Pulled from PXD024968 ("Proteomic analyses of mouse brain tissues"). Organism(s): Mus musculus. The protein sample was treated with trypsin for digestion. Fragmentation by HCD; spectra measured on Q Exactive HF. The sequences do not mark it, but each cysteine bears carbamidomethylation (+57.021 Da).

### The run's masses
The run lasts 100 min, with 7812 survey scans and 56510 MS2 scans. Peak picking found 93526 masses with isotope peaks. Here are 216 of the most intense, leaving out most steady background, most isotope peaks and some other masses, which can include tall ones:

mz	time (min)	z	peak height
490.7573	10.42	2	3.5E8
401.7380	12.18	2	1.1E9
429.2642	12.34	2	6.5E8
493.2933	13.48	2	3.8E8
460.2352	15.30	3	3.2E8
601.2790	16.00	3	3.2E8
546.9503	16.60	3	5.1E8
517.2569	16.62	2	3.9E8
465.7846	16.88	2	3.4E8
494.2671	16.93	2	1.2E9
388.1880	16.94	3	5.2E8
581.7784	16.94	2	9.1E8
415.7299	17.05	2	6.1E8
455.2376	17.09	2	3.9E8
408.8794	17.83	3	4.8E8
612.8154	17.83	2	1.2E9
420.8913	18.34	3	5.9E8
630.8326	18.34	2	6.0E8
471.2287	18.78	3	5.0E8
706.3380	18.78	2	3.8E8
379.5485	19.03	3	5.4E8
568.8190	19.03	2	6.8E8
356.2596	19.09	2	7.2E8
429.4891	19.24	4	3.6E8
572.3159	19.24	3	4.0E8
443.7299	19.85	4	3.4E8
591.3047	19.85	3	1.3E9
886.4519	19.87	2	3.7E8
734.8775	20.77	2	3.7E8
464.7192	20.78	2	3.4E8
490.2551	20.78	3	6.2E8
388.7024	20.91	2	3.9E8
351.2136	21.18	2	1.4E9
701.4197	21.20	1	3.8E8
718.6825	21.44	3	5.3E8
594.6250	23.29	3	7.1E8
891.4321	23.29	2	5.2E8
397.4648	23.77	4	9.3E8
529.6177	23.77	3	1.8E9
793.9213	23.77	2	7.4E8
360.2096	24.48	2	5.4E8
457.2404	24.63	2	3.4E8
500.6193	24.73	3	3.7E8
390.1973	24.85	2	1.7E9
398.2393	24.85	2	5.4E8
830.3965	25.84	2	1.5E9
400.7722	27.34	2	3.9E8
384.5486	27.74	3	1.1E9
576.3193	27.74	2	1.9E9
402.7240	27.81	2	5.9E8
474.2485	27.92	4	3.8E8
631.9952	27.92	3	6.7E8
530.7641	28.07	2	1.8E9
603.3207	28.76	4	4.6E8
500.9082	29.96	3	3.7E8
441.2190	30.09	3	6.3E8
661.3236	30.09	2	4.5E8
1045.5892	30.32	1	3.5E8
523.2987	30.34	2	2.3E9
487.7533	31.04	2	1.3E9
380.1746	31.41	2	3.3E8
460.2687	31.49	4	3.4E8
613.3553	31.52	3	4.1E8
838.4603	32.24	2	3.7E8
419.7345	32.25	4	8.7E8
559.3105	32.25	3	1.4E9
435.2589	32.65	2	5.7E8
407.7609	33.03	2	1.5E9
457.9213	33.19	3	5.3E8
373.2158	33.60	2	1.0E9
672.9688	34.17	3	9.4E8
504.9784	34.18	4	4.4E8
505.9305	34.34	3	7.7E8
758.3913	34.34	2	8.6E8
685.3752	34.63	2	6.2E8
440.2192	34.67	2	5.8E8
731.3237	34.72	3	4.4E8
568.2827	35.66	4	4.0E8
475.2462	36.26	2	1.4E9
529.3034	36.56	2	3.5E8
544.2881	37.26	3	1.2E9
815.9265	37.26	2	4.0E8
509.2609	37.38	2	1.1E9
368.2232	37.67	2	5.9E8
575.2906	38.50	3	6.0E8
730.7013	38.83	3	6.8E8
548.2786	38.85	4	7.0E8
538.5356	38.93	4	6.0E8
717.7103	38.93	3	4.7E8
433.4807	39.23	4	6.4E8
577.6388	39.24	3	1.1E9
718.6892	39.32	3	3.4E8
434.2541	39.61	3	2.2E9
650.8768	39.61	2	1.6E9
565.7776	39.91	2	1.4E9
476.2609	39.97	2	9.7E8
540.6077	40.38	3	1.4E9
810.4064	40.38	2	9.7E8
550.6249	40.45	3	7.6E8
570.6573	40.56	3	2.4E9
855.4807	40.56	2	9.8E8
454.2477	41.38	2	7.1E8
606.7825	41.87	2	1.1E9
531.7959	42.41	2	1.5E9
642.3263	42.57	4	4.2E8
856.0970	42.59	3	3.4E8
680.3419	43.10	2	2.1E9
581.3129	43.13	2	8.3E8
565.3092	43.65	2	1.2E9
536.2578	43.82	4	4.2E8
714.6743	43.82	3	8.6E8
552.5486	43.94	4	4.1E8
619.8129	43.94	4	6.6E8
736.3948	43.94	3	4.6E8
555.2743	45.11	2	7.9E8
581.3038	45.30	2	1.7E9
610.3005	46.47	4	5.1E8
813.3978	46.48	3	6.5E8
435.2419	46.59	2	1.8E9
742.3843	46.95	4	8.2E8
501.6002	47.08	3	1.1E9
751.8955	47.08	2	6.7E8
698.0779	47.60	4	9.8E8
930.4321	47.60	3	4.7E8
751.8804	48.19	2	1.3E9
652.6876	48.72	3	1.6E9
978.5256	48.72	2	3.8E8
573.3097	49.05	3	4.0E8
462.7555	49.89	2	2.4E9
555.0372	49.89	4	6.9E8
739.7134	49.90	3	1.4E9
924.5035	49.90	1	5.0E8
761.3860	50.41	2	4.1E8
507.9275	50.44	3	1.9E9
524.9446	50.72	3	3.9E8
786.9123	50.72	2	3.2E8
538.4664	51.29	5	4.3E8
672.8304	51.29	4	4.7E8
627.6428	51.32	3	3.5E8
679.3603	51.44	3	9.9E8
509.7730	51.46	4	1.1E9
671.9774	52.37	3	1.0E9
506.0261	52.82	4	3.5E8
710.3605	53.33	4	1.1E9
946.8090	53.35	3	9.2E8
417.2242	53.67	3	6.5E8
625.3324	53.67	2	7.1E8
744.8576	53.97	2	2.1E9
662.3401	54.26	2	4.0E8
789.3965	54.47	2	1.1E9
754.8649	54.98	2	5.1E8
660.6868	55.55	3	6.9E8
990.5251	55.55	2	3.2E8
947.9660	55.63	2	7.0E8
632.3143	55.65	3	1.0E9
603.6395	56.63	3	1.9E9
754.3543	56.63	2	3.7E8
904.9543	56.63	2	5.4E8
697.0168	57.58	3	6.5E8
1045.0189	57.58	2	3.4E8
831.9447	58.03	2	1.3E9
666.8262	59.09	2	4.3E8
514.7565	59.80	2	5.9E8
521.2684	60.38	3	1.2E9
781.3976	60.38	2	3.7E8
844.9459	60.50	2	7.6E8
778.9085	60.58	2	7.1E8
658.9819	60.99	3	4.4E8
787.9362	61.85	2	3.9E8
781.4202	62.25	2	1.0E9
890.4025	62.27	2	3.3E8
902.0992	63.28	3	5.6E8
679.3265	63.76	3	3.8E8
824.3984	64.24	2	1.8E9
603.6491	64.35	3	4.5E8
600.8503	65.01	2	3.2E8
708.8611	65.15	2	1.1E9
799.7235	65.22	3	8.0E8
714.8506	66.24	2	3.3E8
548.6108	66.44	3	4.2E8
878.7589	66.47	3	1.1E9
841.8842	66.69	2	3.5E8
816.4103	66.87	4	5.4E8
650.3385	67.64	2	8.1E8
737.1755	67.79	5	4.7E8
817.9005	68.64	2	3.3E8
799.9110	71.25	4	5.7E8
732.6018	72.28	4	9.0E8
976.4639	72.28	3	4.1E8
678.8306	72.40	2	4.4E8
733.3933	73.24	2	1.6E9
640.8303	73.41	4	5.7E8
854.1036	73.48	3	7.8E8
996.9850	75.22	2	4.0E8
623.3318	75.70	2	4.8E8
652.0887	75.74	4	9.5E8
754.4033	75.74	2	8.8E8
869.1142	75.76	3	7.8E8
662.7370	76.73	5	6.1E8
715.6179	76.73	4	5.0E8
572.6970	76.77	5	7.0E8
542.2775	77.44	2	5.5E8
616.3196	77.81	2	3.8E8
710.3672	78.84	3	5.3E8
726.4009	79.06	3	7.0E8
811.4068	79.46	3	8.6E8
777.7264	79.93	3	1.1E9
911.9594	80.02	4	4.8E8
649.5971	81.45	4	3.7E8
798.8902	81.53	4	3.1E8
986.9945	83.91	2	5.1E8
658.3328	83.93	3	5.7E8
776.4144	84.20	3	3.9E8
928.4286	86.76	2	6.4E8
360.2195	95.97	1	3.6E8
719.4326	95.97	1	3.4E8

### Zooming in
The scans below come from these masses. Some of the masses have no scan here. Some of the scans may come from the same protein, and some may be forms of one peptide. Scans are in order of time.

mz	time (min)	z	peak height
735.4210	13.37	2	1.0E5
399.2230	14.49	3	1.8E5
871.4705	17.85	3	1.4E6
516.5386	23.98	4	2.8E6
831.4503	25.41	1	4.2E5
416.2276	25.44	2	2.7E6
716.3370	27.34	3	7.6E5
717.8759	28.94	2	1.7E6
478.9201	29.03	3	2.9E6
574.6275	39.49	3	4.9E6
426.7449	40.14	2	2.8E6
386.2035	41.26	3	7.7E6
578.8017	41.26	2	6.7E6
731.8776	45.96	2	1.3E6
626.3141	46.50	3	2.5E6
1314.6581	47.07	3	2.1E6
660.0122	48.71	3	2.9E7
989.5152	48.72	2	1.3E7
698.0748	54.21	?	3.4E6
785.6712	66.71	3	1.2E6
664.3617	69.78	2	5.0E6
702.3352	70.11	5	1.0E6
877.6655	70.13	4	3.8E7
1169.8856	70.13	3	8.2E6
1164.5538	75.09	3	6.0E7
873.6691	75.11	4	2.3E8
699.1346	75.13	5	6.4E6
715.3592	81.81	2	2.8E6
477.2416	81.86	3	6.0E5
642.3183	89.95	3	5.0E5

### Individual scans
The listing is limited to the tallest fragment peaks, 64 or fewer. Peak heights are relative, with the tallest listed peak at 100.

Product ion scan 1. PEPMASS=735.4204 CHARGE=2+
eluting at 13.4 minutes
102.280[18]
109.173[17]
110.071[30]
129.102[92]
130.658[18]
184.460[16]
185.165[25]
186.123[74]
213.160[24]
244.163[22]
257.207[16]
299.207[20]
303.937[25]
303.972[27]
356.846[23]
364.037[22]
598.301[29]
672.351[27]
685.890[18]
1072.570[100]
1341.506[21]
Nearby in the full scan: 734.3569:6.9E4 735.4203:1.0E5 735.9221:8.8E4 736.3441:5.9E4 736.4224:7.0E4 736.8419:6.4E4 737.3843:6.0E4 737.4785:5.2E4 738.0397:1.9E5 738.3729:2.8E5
Ranking:
- KGTSFHLITSLHK isolated at M+1 (very weak, 30%)
Source protein: Myosin, heavy chain 15 (Myh15, E9Q264), if the peptide is right
Explained peaks: H immonium at 110.071, y1-18 at 129.102, b2 at 186.123, b10 at 1072.570

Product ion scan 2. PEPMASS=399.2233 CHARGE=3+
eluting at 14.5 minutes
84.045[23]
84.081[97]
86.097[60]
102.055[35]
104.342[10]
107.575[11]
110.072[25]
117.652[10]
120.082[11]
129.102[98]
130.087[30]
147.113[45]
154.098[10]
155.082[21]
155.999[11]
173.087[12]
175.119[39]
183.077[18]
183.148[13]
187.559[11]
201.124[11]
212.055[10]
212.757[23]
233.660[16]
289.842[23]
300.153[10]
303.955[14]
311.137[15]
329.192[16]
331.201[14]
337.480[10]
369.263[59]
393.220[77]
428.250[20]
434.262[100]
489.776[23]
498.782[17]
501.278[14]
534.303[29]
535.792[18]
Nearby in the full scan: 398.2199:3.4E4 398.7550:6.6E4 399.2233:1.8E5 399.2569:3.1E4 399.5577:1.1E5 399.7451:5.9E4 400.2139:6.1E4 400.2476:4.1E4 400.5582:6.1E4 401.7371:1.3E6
Ranking:
- QAEPLRPQTR (very strong, 99%)
Source protein: Ankyrin-3 (Ank3, G5E8K5)
Explained peaks: E-18 immonium at 84.045, L/I immonium at 86.097, E immonium at 102.055, y1 at 175.119, b2-17 at 183.077, y7^3 at 289.842, b3-18 at 311.137, y5^2 at 329.192, precursor-18^3 at 393.220, y7^2 at 434.262, y8-18^2 at 489.776, y8^2 at 498.782, y4 at 501.278, y9^2 at 534.303

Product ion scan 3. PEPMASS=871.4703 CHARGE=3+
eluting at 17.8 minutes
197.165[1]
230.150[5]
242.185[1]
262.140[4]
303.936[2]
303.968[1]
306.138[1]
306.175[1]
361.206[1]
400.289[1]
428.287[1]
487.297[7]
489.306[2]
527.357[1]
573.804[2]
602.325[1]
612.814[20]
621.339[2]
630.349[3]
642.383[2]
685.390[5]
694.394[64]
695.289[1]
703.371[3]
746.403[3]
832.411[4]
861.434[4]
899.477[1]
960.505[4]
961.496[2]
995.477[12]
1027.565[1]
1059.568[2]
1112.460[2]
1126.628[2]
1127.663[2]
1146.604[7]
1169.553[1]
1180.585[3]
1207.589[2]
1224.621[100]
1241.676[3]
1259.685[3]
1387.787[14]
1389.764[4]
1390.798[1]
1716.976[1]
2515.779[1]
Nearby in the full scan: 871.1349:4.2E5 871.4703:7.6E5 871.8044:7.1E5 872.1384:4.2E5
Ranking: no confident match

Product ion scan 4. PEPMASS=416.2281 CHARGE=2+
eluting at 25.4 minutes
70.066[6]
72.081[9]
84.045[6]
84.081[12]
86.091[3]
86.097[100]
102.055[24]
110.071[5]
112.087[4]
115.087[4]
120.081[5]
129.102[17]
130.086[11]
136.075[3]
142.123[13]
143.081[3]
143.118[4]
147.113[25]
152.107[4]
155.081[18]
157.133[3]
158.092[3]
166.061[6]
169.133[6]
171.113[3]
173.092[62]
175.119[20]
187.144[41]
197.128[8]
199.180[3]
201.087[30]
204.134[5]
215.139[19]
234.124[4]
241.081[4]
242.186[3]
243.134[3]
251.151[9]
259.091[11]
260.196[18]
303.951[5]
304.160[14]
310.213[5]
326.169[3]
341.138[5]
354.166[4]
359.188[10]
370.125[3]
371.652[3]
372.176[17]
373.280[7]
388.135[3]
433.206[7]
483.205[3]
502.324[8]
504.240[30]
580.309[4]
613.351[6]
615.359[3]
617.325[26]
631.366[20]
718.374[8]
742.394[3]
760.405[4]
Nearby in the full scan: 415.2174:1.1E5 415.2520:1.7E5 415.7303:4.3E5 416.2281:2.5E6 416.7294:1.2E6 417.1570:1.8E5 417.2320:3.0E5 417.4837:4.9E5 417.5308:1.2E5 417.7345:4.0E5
Ranking:
- AEEELIK (very strong, 99%)
Source protein: Myc box-dependent-interacting protein 1 (Bin1, O08539) (or a close relative)
Explained peaks: E-18 immonium at 84.045, K-17 immonium at 84.081, L/I immonium at 86.097, E immonium at 102.055, y1-18 at 129.102, y1-17 at 130.086, y1 at 147.113, a2 at 173.092, b2 at 201.087, y2-18 at 242.186, y2 at 260.196, int EEL-18 at 354.166, int EEE-18 at 370.125, int EEL at 372.176, y3 at 373.280, int EEE at 388.135, y4 at 502.324, y5-18 at 613.351, y5 at 631.366, y6-18 at 742.394, y6 at 760.405

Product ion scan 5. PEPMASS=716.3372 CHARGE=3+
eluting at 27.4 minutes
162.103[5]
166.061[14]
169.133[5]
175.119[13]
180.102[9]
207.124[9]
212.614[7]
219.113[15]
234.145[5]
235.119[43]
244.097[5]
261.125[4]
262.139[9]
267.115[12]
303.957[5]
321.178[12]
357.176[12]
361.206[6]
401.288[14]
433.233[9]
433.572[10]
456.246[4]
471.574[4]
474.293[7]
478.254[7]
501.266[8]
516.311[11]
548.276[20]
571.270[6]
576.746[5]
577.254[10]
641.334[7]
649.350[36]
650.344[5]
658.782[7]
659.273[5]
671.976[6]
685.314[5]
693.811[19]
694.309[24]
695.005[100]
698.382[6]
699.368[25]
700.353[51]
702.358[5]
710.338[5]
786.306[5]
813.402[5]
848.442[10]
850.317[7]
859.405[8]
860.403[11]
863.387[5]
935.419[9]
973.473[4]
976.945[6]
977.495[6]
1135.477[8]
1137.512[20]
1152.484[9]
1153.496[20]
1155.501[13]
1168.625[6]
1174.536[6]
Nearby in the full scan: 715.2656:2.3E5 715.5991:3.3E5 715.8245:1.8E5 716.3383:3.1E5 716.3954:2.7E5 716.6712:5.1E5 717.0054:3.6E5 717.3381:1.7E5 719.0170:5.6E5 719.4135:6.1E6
Ranking:
- LM[Oxidation]EDTEDWRPRPGTGQSR (strong, 90%)
Source protein: PDZ and LIM domain protein 7 (Pdlim7, Q3TJD7)
Explained peaks: y1 at 175.119, b2 at 261.125, y9^2 at 478.254, y5 at 548.276, y11^2 at 649.350, y7-17 at 685.314, precursor-64^3 at 695.005, y7 at 702.358, precursor-18^3 at 710.338, y14-17^2 at 813.402, b7 at 850.317, y16-17^2 at 935.419

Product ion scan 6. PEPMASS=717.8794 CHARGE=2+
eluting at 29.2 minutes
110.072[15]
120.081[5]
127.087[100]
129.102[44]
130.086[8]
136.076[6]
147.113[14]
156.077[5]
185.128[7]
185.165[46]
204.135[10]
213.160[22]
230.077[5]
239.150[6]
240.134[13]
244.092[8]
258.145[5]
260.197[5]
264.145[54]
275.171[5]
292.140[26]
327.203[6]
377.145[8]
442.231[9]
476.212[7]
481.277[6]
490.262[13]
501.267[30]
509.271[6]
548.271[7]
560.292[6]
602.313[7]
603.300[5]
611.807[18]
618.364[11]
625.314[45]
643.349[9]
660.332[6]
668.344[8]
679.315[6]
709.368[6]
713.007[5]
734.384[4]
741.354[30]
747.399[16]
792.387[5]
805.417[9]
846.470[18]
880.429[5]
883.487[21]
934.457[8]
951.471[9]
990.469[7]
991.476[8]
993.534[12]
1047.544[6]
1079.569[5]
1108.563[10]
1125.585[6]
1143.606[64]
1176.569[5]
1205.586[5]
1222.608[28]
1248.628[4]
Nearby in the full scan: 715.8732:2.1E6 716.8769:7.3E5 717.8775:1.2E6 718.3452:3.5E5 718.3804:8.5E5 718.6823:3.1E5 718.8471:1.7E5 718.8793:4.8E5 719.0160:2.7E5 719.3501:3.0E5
Ranking:
- VINDFVEKGTQGK (strong, 90%)
Source protein: Alpha-1-antitrypsin 1-2 (Serpina1b, P22599) (or a close relative)
Explained peaks: F immonium at 120.081, y1-18 at 129.102, y1-17 at 130.086, y1 at 147.113, a2 at 185.165, y2 at 204.135, b2 at 213.160, b3 at 327.203, int NDF at 377.145, b4 at 442.231, int NDFV at 476.212, y5 at 490.262, y11-17^2 at 603.300, y11^2 at 611.807, y6 at 618.364, y12^2 at 668.344, precursor-17^2 at 709.368, y7 at 747.399, y8 at 846.470, y9 at 993.534, y10 at 1108.563, y11-17 at 1205.586, y11 at 1222.608

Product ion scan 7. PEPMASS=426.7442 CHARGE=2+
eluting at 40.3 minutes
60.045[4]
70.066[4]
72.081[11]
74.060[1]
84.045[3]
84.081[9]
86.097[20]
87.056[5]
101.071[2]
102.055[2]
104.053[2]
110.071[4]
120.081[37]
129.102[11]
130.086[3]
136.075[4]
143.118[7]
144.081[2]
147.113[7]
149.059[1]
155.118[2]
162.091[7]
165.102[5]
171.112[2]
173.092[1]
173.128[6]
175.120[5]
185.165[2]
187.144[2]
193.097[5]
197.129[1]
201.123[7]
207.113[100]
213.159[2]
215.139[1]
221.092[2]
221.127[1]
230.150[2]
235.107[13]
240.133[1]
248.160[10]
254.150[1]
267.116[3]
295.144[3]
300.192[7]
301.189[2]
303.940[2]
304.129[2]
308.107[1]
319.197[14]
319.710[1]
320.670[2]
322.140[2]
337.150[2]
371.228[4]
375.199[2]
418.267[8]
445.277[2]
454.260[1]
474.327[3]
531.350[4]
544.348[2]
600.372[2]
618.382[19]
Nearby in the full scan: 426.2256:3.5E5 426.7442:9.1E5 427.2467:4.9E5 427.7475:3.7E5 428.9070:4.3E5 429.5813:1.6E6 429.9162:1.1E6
Ranking:
- SFSLVATK (very strong, 99%)
Source protein: Tropomodulin-4 (Tmod4, Q9JLH8)
Explained peaks: a1 at 60.045, V immonium at 72.081, T immonium at 74.060, K-17 immonium at 84.081, L/I immonium at 86.097, F immonium at 120.081, y1-18 at 129.102, y1-17 at 130.086, int VA-28 at 143.118, y1 at 147.113, int VA at 171.112, int AT at 173.092, int LV-28 at 185.165, y4-17^2 at 201.123, a2 at 207.113, int LV at 213.159, y2-18 at 230.150, b2 at 235.107, y2 at 248.160, int SLV at 300.192, y3-18 at 301.189, b3-18 at 304.129, y3 at 319.197, b3 at 322.140, int SLVA at 371.228, y4 at 418.267, y5 at 531.350, y6-18 at 600.372, y6 at 618.382

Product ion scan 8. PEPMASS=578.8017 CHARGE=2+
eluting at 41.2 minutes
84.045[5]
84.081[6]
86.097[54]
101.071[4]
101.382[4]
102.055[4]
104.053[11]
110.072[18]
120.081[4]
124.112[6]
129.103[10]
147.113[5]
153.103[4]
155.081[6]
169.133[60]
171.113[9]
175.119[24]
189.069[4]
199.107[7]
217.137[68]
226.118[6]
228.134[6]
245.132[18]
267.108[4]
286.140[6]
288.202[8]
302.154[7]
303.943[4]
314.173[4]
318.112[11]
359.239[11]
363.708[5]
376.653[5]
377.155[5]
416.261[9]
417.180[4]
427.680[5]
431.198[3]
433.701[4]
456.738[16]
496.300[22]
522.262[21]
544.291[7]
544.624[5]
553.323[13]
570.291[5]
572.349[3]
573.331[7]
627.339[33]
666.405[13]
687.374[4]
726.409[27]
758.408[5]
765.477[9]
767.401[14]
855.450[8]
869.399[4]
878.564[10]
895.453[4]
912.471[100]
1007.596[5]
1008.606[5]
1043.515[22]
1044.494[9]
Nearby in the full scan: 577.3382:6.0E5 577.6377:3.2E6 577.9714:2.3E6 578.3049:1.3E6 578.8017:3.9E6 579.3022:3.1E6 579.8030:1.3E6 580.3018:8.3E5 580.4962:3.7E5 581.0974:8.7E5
Ranking:
- IMGEVMHALR (very strong, 99%)
Source protein: LIM domain-binding protein 3 (Ldb3, Q9JKS4)
Explained peaks: E-18 immonium at 84.045, L/I immonium at 86.097, E immonium at 102.055, M immonium at 104.053, H immonium at 110.072, y1 at 175.119, int MG at 189.069, a2 at 217.137, b2 at 245.132, int GEV at 286.140, y2 at 288.202, b3 at 302.154, y5^2 at 314.173, int MGE at 318.112, y3 at 359.239, y6^2 at 363.708, int MGEV at 417.180, b4 at 431.198, y8^2 at 456.738, y4 at 496.300, y9^2 at 522.262, precursor-17^2 at 570.291, y5 at 627.339, y6 at 726.409, y7 at 855.450, b8 at 869.399, y8-17 at 895.453, y8 at 912.471, y9 at 1043.515
Probably co-isolated: TPGAMEHELVLHQLR [z=3] - b2 at 199.107, y3 at 416.261, y4 at 553.323, y5 at 666.405, y6 at 765.477, y8 at 1007.596

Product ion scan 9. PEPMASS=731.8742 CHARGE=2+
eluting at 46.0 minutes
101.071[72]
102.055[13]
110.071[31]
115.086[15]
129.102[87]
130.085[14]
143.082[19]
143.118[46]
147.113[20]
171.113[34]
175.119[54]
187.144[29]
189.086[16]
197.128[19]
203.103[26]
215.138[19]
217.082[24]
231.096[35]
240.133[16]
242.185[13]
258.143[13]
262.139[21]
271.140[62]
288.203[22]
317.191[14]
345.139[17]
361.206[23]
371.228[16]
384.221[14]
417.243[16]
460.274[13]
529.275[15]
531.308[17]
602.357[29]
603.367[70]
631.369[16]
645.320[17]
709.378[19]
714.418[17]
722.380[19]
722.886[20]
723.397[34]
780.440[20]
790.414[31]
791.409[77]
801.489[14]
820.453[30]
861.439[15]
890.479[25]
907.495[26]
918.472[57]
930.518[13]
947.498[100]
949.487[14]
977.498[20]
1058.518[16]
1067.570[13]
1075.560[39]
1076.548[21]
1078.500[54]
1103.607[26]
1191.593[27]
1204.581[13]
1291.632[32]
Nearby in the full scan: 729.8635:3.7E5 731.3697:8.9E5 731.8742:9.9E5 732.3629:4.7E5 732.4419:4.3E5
Ranking:
- TEEPVSPLTAYQK (strong, 90%)
- AVSEQGVCTLEIR isolated at M+1 (very weak, 5%)
Source protein: Ankyrin-3 (Ank3, G5E8K5)
Explained peaks, assuming the first: Q immonium at 101.071, E immonium at 102.055, y1-18 at 129.102, y1-17 at 130.085, y1 at 147.113, a2 at 203.103, b2 at 231.096, y2-17 at 258.143, y6 at 723.397, y7 at 820.453, y8-17 at 890.479, y8 at 907.495, y10 at 1103.607
Probably co-isolated: AAQLCGAGMAAVVDK [z=2] - b2 at 143.082, y2 at 262.139, b3 at 271.140, y3 at 361.206, b4 at 384.221, y4 at 460.274, y5 at 531.308, y8 at 790.414, y10 at 918.472, y11 at 1078.500

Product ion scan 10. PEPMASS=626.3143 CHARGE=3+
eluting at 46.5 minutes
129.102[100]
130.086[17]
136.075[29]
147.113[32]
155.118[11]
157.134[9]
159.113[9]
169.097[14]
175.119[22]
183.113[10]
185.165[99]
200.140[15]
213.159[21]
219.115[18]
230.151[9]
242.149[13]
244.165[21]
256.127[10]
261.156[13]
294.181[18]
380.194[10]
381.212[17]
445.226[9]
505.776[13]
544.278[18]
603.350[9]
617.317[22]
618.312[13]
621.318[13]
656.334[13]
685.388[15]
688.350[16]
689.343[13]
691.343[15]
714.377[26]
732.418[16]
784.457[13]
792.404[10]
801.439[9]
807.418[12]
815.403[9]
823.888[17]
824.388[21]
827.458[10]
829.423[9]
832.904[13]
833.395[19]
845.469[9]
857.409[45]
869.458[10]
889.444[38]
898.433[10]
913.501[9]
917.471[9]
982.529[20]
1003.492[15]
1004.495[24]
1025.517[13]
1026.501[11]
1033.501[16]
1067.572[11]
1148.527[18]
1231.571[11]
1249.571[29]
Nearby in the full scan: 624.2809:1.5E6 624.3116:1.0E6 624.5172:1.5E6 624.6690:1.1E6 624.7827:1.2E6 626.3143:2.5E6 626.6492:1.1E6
Ranking:
- VIEGTKTDGSPTFYSFK (very strong, 99%)
Source protein: Kininogen-1 (Kng1, O08677)
Explained peaks: y1-18 at 129.102, y1-17 at 130.086, Y immonium at 136.075, y1 at 147.113, a2 at 185.165, b2 at 213.159, int TK at 230.151, y2 at 294.181, y3 at 381.212, y7^2 at 445.226, y4 at 544.278, y12^2 at 689.343, y5 at 691.343, y15-18^2 at 823.888, y15-17^2 at 824.388, y15^2 at 832.904, b16-17^2 at 857.409, y7 at 889.444, y9 at 1033.501, y10 at 1148.527, y11-18 at 1231.571, y11 at 1249.571

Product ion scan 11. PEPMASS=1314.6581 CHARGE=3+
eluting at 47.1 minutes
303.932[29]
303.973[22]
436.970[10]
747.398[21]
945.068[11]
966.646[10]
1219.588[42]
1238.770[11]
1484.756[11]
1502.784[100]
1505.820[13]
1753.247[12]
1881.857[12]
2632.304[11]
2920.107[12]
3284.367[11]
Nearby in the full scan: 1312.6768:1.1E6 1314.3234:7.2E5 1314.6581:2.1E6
Ranking: unidentified

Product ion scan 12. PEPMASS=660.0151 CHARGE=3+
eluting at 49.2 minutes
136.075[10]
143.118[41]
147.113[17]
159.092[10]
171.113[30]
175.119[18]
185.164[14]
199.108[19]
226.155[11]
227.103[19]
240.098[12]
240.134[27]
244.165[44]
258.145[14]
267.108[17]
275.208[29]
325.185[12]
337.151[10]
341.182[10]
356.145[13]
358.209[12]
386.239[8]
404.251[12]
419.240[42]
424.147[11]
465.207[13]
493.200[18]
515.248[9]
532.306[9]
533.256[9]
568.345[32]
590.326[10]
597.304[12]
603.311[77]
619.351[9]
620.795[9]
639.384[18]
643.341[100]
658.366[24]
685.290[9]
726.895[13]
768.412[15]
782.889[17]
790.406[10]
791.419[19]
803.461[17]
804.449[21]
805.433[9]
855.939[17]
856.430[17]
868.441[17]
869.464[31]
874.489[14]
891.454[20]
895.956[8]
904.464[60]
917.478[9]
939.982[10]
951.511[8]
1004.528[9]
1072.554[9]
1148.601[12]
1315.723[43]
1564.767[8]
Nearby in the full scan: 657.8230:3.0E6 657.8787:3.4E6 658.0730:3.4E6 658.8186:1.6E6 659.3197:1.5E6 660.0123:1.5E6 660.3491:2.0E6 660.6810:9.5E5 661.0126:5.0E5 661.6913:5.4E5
Ranking:
- VAPEEHPTLLTEAPLNPK and a sodium ion in place of a proton (+21.982 Da), position not fixed by the fragments (strong, 90%)
Source protein: Actin, alpha skeletal muscle (Acta1, P68134) (or a close relative)
Explained peaks: a2 at 143.118, y1 at 147.113, b2 at 171.113, y2-18 at 226.155, y2 at 244.165, int PLN at 325.185, y3-17 at 341.182, int PEE at 356.145, y3 at 358.209, int EHPT at 465.207, y5 at 568.345, y16^3 at 603.311, y6 at 639.384, y12^2 at 658.366, y13^2 at 726.895, y7 at 790.406, y14^2 at 791.419, y15^2 at 855.939, y8 at 891.454, y16-17^2 at 895.956, y16^2 at 904.464, y17^2 at 939.982, y12 at 1315.723

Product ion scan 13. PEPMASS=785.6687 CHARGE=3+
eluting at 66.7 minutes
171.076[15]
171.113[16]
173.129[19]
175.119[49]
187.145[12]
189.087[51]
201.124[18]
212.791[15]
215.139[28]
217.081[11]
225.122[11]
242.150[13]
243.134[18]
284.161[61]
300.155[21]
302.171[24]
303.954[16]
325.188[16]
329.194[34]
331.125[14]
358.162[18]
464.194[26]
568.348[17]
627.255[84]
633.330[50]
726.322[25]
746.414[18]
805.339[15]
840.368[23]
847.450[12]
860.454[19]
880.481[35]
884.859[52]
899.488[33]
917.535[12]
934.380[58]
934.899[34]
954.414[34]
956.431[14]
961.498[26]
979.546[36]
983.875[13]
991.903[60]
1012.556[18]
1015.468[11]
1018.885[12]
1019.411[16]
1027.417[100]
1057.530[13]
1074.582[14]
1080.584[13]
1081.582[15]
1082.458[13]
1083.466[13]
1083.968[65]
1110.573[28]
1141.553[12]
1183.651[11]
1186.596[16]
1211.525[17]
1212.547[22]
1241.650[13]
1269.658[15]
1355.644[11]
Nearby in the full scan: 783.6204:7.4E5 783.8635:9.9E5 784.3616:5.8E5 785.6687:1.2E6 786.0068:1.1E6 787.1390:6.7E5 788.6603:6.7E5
Ranking:
- TSLADVCFVEEQNNVYCER plus a sodium ion in place of a proton (+21.982 Da), site not determined (strong, 90%)
Source protein: LIM domain-binding protein 3 (Ldb3, Q9JKS4)
Explained peaks: b2-18 at 171.076, int SL-28 at 173.129, y1 at 175.119, b2 at 189.087, int SL at 201.124, b3-18 at 284.161, int LAD at 300.155, b3 at 302.171, y3 at 464.194, y4 at 627.255, y5 at 726.322, y6 at 840.368, y13^2 at 884.859, y14^2 at 934.380, y7 at 954.414, y15^2 at 991.903, y16^2 at 1027.417, y8 at 1082.458, y8 isotope at 1083.466, y17^2 at 1083.968, y9 at 1211.525

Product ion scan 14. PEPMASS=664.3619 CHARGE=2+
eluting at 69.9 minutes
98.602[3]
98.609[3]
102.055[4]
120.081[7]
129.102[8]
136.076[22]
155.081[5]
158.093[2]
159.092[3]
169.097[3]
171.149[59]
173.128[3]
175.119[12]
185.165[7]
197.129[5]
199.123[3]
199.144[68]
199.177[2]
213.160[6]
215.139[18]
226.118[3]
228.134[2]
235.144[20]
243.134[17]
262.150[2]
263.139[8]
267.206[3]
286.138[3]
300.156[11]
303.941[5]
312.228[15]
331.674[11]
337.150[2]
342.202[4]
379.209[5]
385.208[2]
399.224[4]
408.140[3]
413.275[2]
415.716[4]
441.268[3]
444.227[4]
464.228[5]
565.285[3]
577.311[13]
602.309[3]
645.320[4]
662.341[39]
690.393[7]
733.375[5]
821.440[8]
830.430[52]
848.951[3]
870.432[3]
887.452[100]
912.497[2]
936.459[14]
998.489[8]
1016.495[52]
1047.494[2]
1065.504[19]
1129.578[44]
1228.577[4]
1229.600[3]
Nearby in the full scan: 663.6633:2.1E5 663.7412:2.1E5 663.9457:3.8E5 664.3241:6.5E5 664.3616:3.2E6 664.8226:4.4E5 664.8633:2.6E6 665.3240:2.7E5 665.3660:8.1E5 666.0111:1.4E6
Ranking:
- VVLEGPAPWGFR (very strong, 99%)
Source protein: PDZ and LIM domain protein 7 (Pdlim7, Q3TJD7)
Explained peaks: E immonium at 102.055, F immonium at 120.081, int GP at 155.081, y1-17 at 158.093, W immonium at 159.092, int PA at 169.097, a2 at 171.149, y1 at 175.119, int VL-28 at 185.165, b2 at 199.144, int VL at 213.160, int LE-28 at 215.139, int GPA at 226.118, int LE at 243.134, int LEG at 300.156, b3 at 312.228, int VLE at 342.202, y3 at 379.209, int VLEG at 399.224, a4 at 413.275, y7^2 at 415.716, b4 at 441.268, y8^2 at 444.227, y4 at 565.285, y5-17 at 645.320, y5 at 662.341, y6 at 733.375, y7 at 830.430, y8-17 at 870.432, y8 at 887.452, y9-18 at 998.489, y9 at 1016.495, y10 at 1129.578
Probably co-isolated: VYEDMILAMSR [z=2] - y2 at 262.150, b2 at 263.139, y4 at 464.228, y5 at 577.311, y6 at 690.393, y7 at 821.440, y8 at 936.459, y9 at 1065.504, y10 at 1228.577

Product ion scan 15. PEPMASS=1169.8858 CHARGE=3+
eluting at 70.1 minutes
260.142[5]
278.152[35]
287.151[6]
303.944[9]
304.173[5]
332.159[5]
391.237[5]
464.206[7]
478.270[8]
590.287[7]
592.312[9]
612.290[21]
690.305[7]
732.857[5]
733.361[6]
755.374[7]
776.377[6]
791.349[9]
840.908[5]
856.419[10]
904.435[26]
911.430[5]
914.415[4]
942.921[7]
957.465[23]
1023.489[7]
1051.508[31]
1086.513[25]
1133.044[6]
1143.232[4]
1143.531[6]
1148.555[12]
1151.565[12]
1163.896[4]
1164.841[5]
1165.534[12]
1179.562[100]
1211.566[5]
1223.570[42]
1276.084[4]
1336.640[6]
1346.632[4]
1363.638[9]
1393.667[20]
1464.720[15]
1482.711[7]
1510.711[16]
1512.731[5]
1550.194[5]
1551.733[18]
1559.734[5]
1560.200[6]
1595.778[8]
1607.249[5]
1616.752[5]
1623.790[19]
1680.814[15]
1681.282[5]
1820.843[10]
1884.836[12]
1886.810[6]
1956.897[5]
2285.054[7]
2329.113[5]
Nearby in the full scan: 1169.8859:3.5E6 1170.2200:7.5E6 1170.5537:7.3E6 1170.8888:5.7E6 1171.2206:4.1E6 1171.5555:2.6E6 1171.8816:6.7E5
Ranking:
- FRCPETLFQPSFIGM[Oxidation]ESAGIHETTYNSIMK (very strong, 99%)
Source protein: Actin, alpha skeletal muscle (Acta1, P68134) (or a close relative)
Explained peaks: y2-18 at 260.142, y2 at 278.152, b2-17 at 287.151, b2 at 304.173, int PSF at 332.159, y3 at 391.237, b3 at 464.206, y4 at 478.270, b9^2 at 590.287, y5 at 592.312, y10^2 at 612.290, b5 at 690.305, y13^2 at 732.857, y13^2 isotope at 733.361, y6 at 755.374, y14^2 at 776.377, b6 at 791.349, b14^2 at 840.908, y7 at 856.419, b7 at 904.435, b15^2 at 914.415, y17^2 at 942.921, y8 at 957.465, b8 at 1051.508, y9 at 1086.513, precursor-64^3 at 1148.555, a9 at 1151.565, precursor-18^3 at 1163.896, b9 at 1179.562, b21^2 at 1211.566, y10 at 1223.570, b22^2 at 1276.084, y11 at 1336.640, b11-17 at 1346.632, b11 at 1363.638, y12 at 1393.667, y13 at 1464.720, a12 at 1482.711, b12 at 1510.711, b27-18^2 at 1550.194, y14 at 1551.733, b28-17^2 at 1607.249, b13 at 1623.790, b14 at 1680.814, b29^2 at 1681.282, y17-64 at 1820.843, y17 at 1884.836, b16 at 1956.897, b20 at 2285.054, y21 at 2329.113

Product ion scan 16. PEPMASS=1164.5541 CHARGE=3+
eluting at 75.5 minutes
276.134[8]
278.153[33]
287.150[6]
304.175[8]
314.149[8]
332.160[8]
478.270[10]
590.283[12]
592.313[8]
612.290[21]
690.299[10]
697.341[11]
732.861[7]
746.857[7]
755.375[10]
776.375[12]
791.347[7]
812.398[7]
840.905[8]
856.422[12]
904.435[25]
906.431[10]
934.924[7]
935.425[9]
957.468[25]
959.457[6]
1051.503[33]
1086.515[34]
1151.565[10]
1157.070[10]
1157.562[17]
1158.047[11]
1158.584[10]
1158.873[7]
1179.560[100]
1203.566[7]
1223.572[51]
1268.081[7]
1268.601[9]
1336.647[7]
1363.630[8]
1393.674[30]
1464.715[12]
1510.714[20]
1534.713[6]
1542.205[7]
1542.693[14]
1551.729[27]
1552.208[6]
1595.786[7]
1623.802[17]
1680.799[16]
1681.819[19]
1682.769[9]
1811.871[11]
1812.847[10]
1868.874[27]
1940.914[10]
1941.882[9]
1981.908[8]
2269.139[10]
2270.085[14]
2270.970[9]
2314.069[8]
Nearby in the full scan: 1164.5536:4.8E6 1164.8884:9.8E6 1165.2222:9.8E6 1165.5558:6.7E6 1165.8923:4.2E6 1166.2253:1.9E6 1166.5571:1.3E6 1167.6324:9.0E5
Relative to scan 15, this peptide measures about 16.00 Da lighter. The peaks in common include scan 15's y10, y10^2, y11, y12, y13, y13^2, y14 and y14^2. Shifted by that mass, divided by the ion's charge: scan 15's b15^2 to 906.431, b16 to 1940.914, b21^2 to 1203.566, b22^2 to 1268.081, y17 to 1868.874.
Ranking:
- FRCPETLFQPSFIGMESAGIHETTYNSIMK (very strong, 99%)
Source protein: Actin, alpha skeletal muscle (Acta1, P68134) (or a close relative)
Explained peaks: int FQ at 276.134, y2 at 278.153, b2-17 at 287.150, b2 at 304.175, int PSF-18 at 314.149, int PSF at 332.160, y4 at 478.270, b9^2 at 590.283, y5 at 592.313, y10^2 at 612.290, b5 at 690.299, y12^2 at 697.341, y13^2 at 732.861, b12-18^2 at 746.857, y6 at 755.375, y14^2 at 776.375, b6 at 791.347, b13^2 at 812.398, b14^2 at 840.905, y7 at 856.422, b7 at 904.435, b15^2 at 906.431, y17^2 at 934.924, y17^2 isotope at 935.425, y8 at 957.468, b8 at 1051.503, y9 at 1086.515, a9 at 1151.565, precursor-17^3 at 1158.873, b9 at 1179.560, b21^2 at 1203.566, y10 at 1223.572, b22^2 at 1268.081, y11 at 1336.647, b11 at 1363.630, y12 at 1393.674, y13 at 1464.715, b12 at 1510.714, y14-17 at 1534.713, b27-18^2 at 1542.205, b27-17^2 at 1542.693, y14 at 1551.729, b13 at 1623.802, b14 at 1680.799, b15 at 1811.871, y17 at 1868.874, b16 at 1940.914, y18 at 1981.908

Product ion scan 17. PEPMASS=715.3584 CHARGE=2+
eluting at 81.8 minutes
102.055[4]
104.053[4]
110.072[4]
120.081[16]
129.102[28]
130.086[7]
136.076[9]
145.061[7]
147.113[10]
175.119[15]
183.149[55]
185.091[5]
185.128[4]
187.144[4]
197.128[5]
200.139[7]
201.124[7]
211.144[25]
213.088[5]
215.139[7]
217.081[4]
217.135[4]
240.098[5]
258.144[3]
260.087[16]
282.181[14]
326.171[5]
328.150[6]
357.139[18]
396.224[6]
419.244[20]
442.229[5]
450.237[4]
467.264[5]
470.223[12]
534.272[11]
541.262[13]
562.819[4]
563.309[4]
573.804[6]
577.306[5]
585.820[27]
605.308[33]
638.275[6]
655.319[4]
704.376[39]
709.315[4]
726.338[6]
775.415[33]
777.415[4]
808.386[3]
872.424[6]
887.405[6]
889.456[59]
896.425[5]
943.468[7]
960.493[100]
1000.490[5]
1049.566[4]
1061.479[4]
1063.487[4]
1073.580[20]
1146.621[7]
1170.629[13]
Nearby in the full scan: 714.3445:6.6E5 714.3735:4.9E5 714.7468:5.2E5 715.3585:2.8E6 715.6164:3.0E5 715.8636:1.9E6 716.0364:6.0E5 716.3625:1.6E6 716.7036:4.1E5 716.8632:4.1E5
Ranking:
- SGDPIANAVADMLR (very strong, 99%)
Source protein: Tropomodulin-4 (Tmod4, Q9JLH8)
Explained peaks: M immonium at 104.053, b2 at 145.061, y1 at 175.119, int PI-28 at 183.149, int DP-28 at 185.091, int IA at 185.128, int PI at 211.144, int DP at 213.088, b3 at 260.087, int PIA at 282.181, int DPI at 326.171, b4 at 357.139, int PIAN at 396.224, y3 at 419.244, a5 at 442.229, int PIANA at 467.264, b5 at 470.223, y4 at 534.272, b6 at 541.262, y11-17^2 at 577.306, y11^2 at 585.820, y5 at 605.308, b7-17 at 638.275, y6 at 704.376, b8-17 at 709.315, b8 at 726.338, y7 at 775.415, b9-17 at 808.386, y8-17 at 872.424, y8 at 889.456, y9-17 at 943.468, y9 at 960.493, y10 at 1073.580, y11 at 1170.629

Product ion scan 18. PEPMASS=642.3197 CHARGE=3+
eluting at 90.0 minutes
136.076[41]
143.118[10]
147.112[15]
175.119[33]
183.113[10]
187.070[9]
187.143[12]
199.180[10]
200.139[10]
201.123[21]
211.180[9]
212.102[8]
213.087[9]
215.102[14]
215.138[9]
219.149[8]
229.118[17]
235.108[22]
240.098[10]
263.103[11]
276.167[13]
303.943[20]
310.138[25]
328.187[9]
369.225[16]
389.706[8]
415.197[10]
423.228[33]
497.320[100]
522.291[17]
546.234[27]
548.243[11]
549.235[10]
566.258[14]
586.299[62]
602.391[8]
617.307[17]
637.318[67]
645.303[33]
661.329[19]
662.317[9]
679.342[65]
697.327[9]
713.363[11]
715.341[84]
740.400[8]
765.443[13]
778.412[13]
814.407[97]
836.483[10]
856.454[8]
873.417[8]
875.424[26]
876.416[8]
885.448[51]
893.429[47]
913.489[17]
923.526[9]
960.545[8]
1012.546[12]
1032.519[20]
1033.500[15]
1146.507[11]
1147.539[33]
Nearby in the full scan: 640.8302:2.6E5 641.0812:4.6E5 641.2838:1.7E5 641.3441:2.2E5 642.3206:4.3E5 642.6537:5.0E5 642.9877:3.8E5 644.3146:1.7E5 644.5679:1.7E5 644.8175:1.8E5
Ranking:
- QQPPDLVDFAVEYFTR (very strong, 99%)
Source protein: cAMP-dependent protein kinase type II-alpha regulatory subunit (Prkar2a, Q8K1M3)
Explained peaks: Y immonium at 136.076, y1 at 175.119, int DL-28 at 201.123, int PD at 213.087, int VD at 215.102, int DL at 229.118, int DF-28 at 235.108, b2-17 at 240.098, int DF at 263.103, y2 at 276.167, int PPD at 310.138, int DLV at 328.187, int PPDLV at 522.291, b5-18 at 548.243, b5-17 at 549.235, b5 at 566.258, y4 at 586.299, int PPDLVD at 637.318, b6-18 at 661.329, b6-17 at 662.317, b6 at 679.342, y5-18 at 697.327, y5 at 715.341, b7 at 778.412, y6 at 814.407, b8-18 at 875.424, b8-17 at 876.416, y7 at 885.448, b8 at 893.429, y8 at 1032.519, y9 at 1147.539

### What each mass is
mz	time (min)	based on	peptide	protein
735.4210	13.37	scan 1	KGTSFHLITSLHK isolated at M+1 (only a guess)	Myh15, if the peptide is right
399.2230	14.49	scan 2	QAEPLRPQTR	Ank3
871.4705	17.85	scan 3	unlabelled	-
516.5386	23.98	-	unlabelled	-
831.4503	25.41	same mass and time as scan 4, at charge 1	AEEELIK	Bin1 (or a close relative)
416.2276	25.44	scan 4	AEEELIK	Bin1 (or a close relative)
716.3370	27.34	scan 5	LM[Oxidation]EDTEDWRPRPGTGQSR	Pdlim7
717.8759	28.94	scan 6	VINDFVEKGTQGK	Serpina1b (or a close relative)
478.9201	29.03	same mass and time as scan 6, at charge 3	VINDFVEKGTQGK	Serpina1b (or a close relative)
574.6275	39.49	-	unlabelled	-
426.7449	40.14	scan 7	SFSLVATK	Tmod4
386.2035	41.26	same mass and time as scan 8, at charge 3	IMGEVMHALR	Ldb3
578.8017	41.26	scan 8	IMGEVMHALR	Ldb3
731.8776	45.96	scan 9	TEEPVSPLTAYQK	Ank3
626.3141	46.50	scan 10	VIEGTKTDGSPTFYSFK	Kng1
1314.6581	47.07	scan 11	unlabelled	-
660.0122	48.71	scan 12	VAPEEHPTLLTEAPLNPK, carrying a sodium ion in place of a proton (+21.982 Da) at an undetermined site	Acta1 (or a close relative)
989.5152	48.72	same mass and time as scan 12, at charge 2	VAPEEHPTLLTEAPLNPK plus a sodium ion in place of a proton (+21.982 Da), site not determined	Acta1 (or a close relative)
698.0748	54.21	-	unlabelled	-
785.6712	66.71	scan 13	TSLADVCFVEEQNNVYCER with a sodium ion in place of a proton (+21.982 Da) (unlocalised)	Ldb3
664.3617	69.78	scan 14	VVLEGPAPWGFR	Pdlim7
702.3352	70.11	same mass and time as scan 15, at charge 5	FRCPETLFQPSFIGM[Oxidation]ESAGIHETTYNSIMK	Acta1 (or a close relative)
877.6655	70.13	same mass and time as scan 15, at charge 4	FRCPETLFQPSFIGM[Oxidation]ESAGIHETTYNSIMK	Acta1 (or a close relative)
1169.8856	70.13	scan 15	FRCPETLFQPSFIGM[Oxidation]ESAGIHETTYNSIMK	Acta1 (or a close relative)
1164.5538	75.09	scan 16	FRCPETLFQPSFIGMESAGIHETTYNSIMK	Acta1 (or a close relative)
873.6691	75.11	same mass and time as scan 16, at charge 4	FRCPETLFQPSFIGMESAGIHETTYNSIMK	Acta1 (or a close relative)
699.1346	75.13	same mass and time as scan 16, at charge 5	FRCPETLFQPSFIGMESAGIHETTYNSIMK	Acta1 (or a close relative)
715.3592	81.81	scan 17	SGDPIANAVADMLR	Tmod4
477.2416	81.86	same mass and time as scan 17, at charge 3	SGDPIANAVADMLR	Tmod4
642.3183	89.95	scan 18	QQPPDLVDFAVEYFTR	Prkar2a

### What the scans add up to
- Scans 2 and 9: 2 peptides of Ankyrin-3 (Ank3, G5E8K5). These scans cover residues 1708-1717 and 1878-1890 of its 1961 residues.
- Scans 5 and 14: 2 peptides of PDZ and LIM domain protein 7 (Pdlim7, Q3TJD7). These scans cover residues 6-17 and 148-165 of its 457 residues.
- Scans 7 and 17: 2 peptides of Tropomodulin-4 (Tmod4, Q9JLH8). These scans cover residues 228-249 of its 345 residues.
- Scans 8 and 13: 2 peptides of LIM domain-binding protein 3 (Ldb3, Q9JKS4). These scans cover residues 578-596 and 613-622 of its 723 residues.
- Scans 12, 15 and 16: 2 peptides of Actin, alpha skeletal muscle (Acta1, P68134). These scans cover residues 98-115 and 257-286 of its 377 residues. Each could also come from a close relative.